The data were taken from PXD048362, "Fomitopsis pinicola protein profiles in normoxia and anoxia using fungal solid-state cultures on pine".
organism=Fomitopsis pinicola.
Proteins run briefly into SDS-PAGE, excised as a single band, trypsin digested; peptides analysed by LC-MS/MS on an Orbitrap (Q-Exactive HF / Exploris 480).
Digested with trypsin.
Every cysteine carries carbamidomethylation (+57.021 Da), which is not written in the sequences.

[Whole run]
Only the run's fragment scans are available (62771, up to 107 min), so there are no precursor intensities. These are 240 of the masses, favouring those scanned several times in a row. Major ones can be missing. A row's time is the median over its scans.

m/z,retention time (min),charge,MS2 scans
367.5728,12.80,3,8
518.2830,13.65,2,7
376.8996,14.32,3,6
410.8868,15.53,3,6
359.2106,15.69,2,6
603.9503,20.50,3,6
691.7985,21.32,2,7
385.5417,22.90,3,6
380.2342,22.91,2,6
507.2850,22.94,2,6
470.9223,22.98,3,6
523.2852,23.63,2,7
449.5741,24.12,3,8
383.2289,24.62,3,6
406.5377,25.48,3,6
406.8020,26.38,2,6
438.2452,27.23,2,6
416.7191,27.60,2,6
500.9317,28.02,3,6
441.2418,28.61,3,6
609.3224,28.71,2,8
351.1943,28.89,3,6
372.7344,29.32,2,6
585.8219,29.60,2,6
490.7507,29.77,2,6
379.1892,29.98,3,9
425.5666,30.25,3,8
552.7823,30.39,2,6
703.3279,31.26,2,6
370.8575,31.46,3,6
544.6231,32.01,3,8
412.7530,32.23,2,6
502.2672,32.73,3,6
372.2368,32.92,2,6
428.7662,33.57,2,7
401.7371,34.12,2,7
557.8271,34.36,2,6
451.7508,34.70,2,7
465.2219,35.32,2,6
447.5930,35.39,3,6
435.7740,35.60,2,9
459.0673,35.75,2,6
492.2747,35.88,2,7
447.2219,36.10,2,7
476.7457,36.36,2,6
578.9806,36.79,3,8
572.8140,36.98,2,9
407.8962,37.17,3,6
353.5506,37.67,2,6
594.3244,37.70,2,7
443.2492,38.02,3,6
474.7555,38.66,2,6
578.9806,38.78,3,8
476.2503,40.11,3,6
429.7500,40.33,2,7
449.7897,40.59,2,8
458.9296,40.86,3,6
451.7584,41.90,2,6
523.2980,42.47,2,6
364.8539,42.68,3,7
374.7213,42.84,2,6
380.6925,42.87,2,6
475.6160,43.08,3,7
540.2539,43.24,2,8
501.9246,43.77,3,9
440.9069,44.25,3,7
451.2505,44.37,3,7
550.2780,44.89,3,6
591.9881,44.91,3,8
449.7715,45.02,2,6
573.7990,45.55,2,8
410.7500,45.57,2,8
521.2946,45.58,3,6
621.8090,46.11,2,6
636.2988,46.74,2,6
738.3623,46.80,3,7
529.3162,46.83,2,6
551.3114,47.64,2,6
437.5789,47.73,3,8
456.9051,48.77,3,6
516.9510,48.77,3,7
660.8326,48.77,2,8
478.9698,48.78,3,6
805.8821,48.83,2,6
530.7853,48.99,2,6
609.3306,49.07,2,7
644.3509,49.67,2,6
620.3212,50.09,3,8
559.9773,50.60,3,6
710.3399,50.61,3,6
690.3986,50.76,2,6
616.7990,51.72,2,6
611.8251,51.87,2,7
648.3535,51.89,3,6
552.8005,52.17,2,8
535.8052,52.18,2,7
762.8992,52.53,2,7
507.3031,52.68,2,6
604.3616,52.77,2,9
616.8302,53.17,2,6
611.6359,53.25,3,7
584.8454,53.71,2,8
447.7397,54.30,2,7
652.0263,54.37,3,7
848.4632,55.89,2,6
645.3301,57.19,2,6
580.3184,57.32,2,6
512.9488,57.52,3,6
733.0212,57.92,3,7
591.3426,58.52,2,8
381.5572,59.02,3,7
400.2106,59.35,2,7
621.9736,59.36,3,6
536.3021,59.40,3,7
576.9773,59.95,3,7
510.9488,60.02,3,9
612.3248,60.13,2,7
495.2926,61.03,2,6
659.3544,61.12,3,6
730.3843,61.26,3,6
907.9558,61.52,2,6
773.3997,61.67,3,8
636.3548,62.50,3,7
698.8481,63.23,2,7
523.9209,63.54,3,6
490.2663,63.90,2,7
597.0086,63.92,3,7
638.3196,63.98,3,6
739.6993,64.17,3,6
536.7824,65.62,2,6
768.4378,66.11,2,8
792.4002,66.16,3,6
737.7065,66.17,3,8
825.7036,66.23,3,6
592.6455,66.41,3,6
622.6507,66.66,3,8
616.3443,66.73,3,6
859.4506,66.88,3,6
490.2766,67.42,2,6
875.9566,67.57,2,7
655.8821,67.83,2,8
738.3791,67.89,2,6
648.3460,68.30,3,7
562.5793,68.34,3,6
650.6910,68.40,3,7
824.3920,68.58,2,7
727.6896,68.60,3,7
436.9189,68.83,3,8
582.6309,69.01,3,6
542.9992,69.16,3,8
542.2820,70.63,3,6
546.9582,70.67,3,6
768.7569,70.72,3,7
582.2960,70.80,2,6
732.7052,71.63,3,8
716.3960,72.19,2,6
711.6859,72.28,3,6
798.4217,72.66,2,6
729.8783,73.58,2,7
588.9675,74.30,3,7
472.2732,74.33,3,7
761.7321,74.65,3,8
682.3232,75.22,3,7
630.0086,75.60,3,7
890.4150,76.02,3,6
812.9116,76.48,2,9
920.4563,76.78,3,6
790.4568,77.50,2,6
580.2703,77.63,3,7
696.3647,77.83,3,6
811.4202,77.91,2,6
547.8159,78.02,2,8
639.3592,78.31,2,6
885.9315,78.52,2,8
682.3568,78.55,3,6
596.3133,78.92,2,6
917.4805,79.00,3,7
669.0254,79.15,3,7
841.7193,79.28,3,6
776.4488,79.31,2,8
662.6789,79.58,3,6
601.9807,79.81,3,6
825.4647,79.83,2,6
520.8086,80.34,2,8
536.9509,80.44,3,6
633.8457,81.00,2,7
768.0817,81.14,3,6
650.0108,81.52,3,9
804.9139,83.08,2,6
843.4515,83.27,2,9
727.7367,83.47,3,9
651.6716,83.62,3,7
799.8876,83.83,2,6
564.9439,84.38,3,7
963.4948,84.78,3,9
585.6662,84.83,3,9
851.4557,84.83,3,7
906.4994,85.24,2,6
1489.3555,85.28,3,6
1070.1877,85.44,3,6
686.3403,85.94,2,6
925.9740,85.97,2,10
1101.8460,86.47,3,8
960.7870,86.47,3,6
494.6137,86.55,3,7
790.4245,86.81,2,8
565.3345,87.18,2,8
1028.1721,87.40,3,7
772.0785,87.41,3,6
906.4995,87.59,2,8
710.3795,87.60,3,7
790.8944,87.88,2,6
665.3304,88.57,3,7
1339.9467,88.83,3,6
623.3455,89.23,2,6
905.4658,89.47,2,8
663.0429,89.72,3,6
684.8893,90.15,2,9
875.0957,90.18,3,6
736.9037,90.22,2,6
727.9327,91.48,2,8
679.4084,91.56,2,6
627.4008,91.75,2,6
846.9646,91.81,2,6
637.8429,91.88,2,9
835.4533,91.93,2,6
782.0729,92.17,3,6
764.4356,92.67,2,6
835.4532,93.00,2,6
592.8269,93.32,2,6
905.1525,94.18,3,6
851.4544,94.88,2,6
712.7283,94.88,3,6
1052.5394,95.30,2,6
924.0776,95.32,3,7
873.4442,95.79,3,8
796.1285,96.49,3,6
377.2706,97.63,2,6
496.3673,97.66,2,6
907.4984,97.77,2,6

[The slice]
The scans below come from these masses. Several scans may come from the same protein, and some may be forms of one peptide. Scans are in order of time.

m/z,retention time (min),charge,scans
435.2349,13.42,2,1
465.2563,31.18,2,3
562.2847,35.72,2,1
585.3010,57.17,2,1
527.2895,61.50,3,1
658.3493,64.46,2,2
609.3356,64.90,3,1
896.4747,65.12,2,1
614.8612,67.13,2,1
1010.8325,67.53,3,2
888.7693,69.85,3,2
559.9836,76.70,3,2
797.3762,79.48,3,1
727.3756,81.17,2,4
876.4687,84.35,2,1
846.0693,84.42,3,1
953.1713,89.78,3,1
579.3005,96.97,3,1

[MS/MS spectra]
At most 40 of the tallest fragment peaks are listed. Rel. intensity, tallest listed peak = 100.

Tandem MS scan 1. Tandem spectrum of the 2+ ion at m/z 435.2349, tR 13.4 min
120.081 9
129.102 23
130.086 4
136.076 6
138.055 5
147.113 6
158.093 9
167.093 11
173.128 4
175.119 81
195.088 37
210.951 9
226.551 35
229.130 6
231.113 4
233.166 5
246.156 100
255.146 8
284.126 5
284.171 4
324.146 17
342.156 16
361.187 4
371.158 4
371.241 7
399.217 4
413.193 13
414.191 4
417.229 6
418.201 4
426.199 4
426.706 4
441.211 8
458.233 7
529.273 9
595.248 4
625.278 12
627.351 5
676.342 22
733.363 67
Sequence: not identified
Part of the spectrum fits: HGFAPDAR, charge 2, m/z 435.71; its peaks: y1 175.12, b2 195.09, y2 246.16, b3 342.16, b4 413.19, y4 458.23, y5 529.27, y6 676.34, y7 733.36

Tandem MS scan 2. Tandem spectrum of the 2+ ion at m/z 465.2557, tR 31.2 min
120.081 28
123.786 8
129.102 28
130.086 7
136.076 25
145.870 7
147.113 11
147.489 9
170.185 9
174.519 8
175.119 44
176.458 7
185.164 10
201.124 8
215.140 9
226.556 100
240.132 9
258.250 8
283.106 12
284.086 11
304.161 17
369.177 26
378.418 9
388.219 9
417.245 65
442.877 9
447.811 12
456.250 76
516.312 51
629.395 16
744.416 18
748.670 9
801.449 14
Sequence: QGDLVLER (prob. 99%)
Labelled peaks:
456.25	precursor-H2O²⁺
417.25	y3
516.31	y4
175.12	y1
744.42	y6
304.16	y2
629.40	y5
801.45	y7
283.11	b3-H2O
284.09	b3-NH3

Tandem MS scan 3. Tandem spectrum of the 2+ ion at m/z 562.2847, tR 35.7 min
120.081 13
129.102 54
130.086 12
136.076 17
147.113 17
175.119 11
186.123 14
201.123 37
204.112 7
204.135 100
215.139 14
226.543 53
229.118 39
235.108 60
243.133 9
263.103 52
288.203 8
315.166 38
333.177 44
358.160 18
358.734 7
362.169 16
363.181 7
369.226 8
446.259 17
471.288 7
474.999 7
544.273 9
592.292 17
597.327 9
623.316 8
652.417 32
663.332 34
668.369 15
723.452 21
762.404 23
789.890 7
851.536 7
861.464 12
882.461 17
Sequence: DFVVAGTASEK (prob. 99%)
Labelled peaks:
235.11	a2
129.10	y1-H2O
263.10	b2
663.33	y7
762.40	y8
147.11	y1
592.29	y6
362.17	b3
120.08	F immonium
130.09	y1-NH3
861.46	y9
363.18	y3
Apparently also in the isolation window: LEDVEVAPPR, charge 2, m/z 562.80; its peaks: y1 175.12, b2 243.13, b3 358.16, y3 369.23, y6 668.37, y8 882.46

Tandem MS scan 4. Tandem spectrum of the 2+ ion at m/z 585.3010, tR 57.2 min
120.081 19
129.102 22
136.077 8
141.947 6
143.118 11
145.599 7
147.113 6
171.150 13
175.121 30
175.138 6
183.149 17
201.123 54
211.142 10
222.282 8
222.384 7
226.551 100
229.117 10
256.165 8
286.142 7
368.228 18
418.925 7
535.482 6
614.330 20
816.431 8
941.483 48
Sequence: DLGGNVYIYR (prob. 90%)
Labelled peaks:
201.12	a2
941.48	y8
175.12	y1
614.33	y4
229.12	b2
136.08	Y immonium
286.14	b3

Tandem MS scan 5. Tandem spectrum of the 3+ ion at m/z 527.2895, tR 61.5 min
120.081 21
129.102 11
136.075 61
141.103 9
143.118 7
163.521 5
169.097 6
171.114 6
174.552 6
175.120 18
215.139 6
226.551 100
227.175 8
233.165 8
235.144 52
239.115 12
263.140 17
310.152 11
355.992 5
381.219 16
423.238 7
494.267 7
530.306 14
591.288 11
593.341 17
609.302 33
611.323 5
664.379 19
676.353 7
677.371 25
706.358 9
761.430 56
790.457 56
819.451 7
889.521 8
Sequence: THALADPLPAGTVFR[Methyl] (prob. 25%); alternatively other (prob. 75%)
Labelled peaks:
761.43	y7
609.30	b6
120.08	F immonium
664.38	y6
593.34	y5
381.22	y7²⁺
239.12	b2
310.15	b3
591.29	b6-H2O
706.36	b7
494.27	b5
423.24	b4
819.45	b8

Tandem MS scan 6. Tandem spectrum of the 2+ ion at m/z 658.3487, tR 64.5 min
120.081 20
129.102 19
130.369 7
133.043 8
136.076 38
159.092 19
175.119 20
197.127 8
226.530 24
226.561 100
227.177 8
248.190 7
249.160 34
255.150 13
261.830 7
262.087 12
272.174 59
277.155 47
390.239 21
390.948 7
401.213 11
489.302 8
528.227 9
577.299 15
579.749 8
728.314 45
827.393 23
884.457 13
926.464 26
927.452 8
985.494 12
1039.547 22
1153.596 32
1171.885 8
Sequence: YLLVVPDDEPR (prob. 99%)
Labelled peaks:
272.17	y2
277.16	b2
728.31	y6
136.08	Y immonium
249.16	a2
926.46	y8
827.39	y7
1039.55	y9
390.24	b3
175.12	y1
255.15	y2-NH3
401.21	y3
197.13	internal VP
227.18	internal LL
489.30	b4

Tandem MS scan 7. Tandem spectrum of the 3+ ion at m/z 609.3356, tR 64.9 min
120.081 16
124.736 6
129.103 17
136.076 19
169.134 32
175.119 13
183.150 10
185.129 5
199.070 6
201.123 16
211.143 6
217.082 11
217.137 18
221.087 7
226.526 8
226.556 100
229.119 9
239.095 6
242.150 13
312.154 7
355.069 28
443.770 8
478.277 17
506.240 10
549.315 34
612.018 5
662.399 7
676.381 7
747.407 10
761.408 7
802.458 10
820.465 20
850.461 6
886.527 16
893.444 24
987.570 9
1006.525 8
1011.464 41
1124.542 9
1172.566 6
Sequence: GTVLHAAGGEIGTLAFVGR (prob. 90%)
Labelled peaks:
549.32	y5
893.44	b10
820.47	y8
478.28	y4
120.08	F immonium
175.12	y1
802.46	y8-H2O
1006.53	b11
662.40	y6

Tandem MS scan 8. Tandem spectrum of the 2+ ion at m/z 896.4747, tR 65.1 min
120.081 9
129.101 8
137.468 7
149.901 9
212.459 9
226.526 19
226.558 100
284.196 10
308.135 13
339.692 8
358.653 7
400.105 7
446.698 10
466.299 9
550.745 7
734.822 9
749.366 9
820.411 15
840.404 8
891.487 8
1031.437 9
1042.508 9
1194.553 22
Sequence: VAILTVSDTAAADTSLDK isolated at M+1 (prob. 60%); alternatively other (prob. 40%)
Labelled peaks:
1194.55	y12
820.41	y8
284.20	b3
749.37	y7
129.10	y1-H2O

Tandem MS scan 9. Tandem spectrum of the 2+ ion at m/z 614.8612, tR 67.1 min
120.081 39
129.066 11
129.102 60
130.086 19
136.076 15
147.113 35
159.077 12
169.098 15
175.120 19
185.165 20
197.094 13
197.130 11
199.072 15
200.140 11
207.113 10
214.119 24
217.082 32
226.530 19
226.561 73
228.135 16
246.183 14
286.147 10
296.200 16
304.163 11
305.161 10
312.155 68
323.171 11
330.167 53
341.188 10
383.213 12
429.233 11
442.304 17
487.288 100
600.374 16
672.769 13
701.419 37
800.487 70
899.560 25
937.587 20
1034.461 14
Sequence: DTLVVTLPGSVK (prob. 99%)
Labelled peaks:
487.29	y5
800.49	y8
312.16	b3-H2O
129.10	y1-H2O
330.17	b3
701.42	y7
147.11	y1
217.08	b2
899.56	y9
130.09	y1-NH3
600.37	y6
199.07	b2-H2O
246.18	y2
429.23	b4

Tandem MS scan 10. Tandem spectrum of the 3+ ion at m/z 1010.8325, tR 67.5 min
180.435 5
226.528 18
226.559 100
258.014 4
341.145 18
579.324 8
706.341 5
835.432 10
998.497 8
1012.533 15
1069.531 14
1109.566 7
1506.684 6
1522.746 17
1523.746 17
Sequence: GHILAEDVYAPQDVPSTQTTNVDGYAIR (prob. 60%); alternatively other (prob. 40%)
Labelled peaks:
341.15	internal PQD
1523.75	y14 M+1
1522.75	y14
1069.53	b10
835.43	b8
579.32	y5
998.50	b9
1109.57	y10

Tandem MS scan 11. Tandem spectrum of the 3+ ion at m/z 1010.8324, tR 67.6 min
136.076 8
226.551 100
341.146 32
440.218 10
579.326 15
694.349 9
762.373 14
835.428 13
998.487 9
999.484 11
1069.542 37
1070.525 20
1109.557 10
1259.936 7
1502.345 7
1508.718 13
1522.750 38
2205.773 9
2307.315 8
Sequence: GHILAEDVYAPQDVPSTQTTNVDGYAIR (prob. 90%)
Labelled peaks:
1522.75	y14
1069.54	b10
341.15	internal PQD
579.33	y5
1508.72	b14
835.43	b8
999.48	b9 M+1
1109.56	y10
998.49	b9
694.35	y6
136.08	Y immonium

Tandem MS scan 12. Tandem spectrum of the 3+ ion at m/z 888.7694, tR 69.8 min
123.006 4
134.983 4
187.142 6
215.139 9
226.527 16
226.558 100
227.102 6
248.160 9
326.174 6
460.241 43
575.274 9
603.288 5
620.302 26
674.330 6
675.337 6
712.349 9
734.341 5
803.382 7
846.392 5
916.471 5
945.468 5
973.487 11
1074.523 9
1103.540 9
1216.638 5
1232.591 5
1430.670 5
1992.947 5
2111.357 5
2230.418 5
Sequence: KDNYVPEVSALDTSATGLEVDPDTK (prob. 99%)
Labelled peaks:
460.24	y4
620.30	b5
973.49	y9
248.16	y2
1074.52	y10
575.27	y5
1103.54	b10
803.38	y7
326.17	internal VPE
674.33	y6
227.10	b2-NH3
603.29	b5-NH3
1216.64	b11
1232.59	y12
1430.67	y14-H2O
945.47	b8
846.39	b7
916.47	y8

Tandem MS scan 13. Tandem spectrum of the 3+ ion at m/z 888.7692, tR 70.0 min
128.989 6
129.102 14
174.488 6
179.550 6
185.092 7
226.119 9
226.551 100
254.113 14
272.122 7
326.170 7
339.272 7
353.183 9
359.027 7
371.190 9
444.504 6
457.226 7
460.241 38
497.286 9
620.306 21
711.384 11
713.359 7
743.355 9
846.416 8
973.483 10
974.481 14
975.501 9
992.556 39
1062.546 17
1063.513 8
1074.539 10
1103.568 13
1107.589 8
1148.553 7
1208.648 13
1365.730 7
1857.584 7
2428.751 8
Same precursor as scan 12 and at about the same time. The peaks in common include that scan's b5, y4, y9 and y10.
Sequence: KDNYVPEVSALDTSATGLEVDPDTK (prob. 90%)
Labelled peaks:
460.24	y4
620.31	b5
129.10	y1-H2O
974.48	y19²⁺
973.48	y9
1074.54	y10
226.12	b2-H2O
846.42	b7

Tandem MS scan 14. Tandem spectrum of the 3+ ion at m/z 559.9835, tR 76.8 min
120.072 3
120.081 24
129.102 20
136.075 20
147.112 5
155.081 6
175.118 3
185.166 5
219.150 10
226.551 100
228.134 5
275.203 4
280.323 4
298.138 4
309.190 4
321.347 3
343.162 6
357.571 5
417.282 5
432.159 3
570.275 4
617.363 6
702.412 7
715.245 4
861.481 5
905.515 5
Sequence: EAPGLVHLMIAASLQK (prob. 90%)
Labelled peaks:
129.10	y1-H2O
617.36	y6
147.11	y1
861.48	y8
298.14	b3
309.19	y6²⁺

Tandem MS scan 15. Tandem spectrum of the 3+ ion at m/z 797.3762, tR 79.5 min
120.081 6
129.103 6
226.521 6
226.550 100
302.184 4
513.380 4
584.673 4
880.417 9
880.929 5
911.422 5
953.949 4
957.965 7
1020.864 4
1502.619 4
Sequence: LGNQAM[Oxidation]GISSNFDKIFDMTER (prob. 55%); alternatively other (prob. 45%)
Labelled peaks:
880.42	y15²⁺
120.08	F immonium
911.42	y7
953.95	y16²⁺

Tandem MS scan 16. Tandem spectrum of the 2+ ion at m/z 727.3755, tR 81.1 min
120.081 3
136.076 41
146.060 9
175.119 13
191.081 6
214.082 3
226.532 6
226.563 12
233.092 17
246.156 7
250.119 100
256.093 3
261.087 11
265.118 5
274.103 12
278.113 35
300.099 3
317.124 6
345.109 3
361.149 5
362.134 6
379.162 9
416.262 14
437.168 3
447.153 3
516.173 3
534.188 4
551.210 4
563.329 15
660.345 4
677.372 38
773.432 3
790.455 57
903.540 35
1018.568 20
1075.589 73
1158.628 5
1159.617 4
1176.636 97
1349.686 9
Sequence: NYTGDILNFGLAR (prob. 99%)
Labelled peaks:
250.12	a2
1176.64	y11
1075.59	y10
790.46	y7
136.08	Y immonium
677.37	y6
278.11	b2
903.54	y8
1018.57	y9
563.33	y5
416.26	y4
175.12	y1
274.10	internal TGD
261.09	b2-NH3
379.16	b3
246.16	y2
362.13	b3-NH3
361.15	b3-H2O
1158.63	y11-H2O
265.12	internal YT
1159.62	y11-NH3
660.35	y6-NH3
534.19	b5-NH3
551.21	b5
256.09	internal TGD-H2O
120.08	F immonium
437.17	internal YTGD
773.43	y7-NH3

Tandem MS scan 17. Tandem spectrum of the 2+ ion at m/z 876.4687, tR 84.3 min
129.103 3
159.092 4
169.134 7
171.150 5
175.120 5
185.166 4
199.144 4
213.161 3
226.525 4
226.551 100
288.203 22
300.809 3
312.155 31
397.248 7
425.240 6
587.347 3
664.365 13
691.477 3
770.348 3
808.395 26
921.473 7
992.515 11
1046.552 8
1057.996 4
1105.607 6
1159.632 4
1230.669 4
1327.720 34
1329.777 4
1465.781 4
Sequence: LVGTFELAIPAAYGSSR (prob. 90%)
Labelled peaks:
808.40	y8
992.52	y10
921.47	y9
1105.61	y11
175.12	y1
185.17	a2
213.16	b2

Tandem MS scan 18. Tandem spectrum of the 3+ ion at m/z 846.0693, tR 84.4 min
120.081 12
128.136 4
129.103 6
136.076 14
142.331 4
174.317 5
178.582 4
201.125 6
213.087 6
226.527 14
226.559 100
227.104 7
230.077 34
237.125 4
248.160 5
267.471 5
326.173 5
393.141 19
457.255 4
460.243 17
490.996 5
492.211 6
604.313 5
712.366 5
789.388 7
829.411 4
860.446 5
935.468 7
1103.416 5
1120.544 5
Compared with scan 12, this peptide measures about 128.10 Da lighter. Shared peaks include that scan's y2 and y4. Moved by the same mass: that scan's b5 to 492.21 (b4 here).
Sequence: DNYVPEVSALDTSATGLEVDPDTK (prob. 60%); alternatively other (prob. 40%)
Labelled peaks:
230.08	b2
393.14	b3
460.24	y4
136.08	Y immonium
129.10	y1-H2O
492.21	b4
326.17	internal VPE
248.16	y2

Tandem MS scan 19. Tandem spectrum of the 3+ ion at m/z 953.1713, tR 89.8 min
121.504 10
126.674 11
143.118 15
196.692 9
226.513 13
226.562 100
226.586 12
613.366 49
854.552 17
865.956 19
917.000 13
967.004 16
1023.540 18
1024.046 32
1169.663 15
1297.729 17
Sequence: GLDQADLVLTTGGTSMGASDLLKPVIER (prob. 60%); alternatively other (prob. 40%)
Labelled peaks:
613.37	y5
1024.05	y20²⁺ M+1
865.96	y17²⁺
1023.54	y20²⁺
1297.73	y12
854.55	y7
967.00	y19²⁺
143.12	a2

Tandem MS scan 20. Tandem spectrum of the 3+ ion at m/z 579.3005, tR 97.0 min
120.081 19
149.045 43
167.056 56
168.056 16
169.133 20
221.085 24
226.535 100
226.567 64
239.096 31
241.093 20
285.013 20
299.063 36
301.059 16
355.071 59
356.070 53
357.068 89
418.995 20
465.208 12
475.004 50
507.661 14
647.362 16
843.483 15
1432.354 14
Sequence: WGPYFIEPVLAGMQK (prob. 60%); alternatively other (prob. 40%)
Labelled peaks:
120.08	F immonium
647.36	y6
843.48	y8

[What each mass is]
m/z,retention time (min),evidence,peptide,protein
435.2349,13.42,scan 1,unassigned,-
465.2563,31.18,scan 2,QGDLVLER,MoaB/Mog domain-containing protein (S8E1X7)
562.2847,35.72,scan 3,DFVVAGTASEK,Proteasome subunit beta (S8EP43)
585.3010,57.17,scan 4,DLGGNVYIYR,NudC domain-containing protein 1 (S8EJD4)
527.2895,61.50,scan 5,THALADPLPAGTVFR[Methyl] (only a guess),"MoaB/Mog domain-containing protein (S8E1X7), if the peptide is right"
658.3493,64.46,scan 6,YLLVVPDDEPR,MoaB/Mog domain-containing protein (S8E1X7)
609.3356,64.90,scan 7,GTVLHAAGGEIGTLAFVGR,MoaB/Mog domain-containing protein (S8E1X7)
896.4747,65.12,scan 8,VAILTVSDTAAADTSLDK isolated at M+1 (uncertain),"MoaB/Mog domain-containing protein (S8E1X7), if the peptide is right"
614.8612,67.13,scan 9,DTLVVTLPGSVK,MoaB/Mog domain-containing protein (S8E1X7)
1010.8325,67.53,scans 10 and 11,GHILAEDVYAPQDVPSTQTTNVDGYAIR,MoaB/Mog domain-containing protein (S8E1X7)
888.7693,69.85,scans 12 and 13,KDNYVPEVSALDTSATGLEVDPDTK,40S ribosomal protein S17 (S8FB91)
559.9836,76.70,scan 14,EAPGLVHLMIAASLQK,MoaB/Mog domain-containing protein (S8E1X7)
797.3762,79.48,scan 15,LGNQAM[Oxidation]GISSNFDKIFDMTER (uncertain),"Proteasome subunit beta (S8EP43), if the peptide is right"
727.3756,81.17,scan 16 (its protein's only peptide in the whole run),NYTGDILNFGLAR,Dihydroxyacetone kinase 1 (A0A165KRV9) (rests on one peptide)
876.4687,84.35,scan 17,LVGTFELAIPAAYGSSR,NudC domain-containing protein 1 (S8EJD4)
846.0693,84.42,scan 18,DNYVPEVSALDTSATGLEVDPDTK (uncertain),"40S ribosomal protein S17 (S8FB91), if the peptide is right"
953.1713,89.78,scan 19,GLDQADLVLTTGGTSMGASDLLKPVIER (uncertain),"MoaB/Mog domain-containing protein (S8E1X7), if the peptide is right"
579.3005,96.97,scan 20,WGPYFIEPVLAGMQK (uncertain),"Proteasome subunit beta (S8EP43), if the peptide is right"

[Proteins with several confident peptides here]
- Scans 2, 6, 7, 9, 11 and 14: 6 peptides of MoaB/Mog domain-containing protein (FOMPIDRAFT_1037312, S8E1X7, Fomitopsis schrenkii). These scans cover residues 41-51, 93-108, 124-135, 256-283 and 372-398 of its 652 residues. Scans 5, 8, 10 and 19 may belong here too.
- Scans 4 and 17: 2 peptides of NudC domain-containing protein 1 (FOMPIDRAFT_1155925, S8EJD4, Fomitopsis schrenkii). These scans cover residues 150-166 and 593-602 of its 657 residues.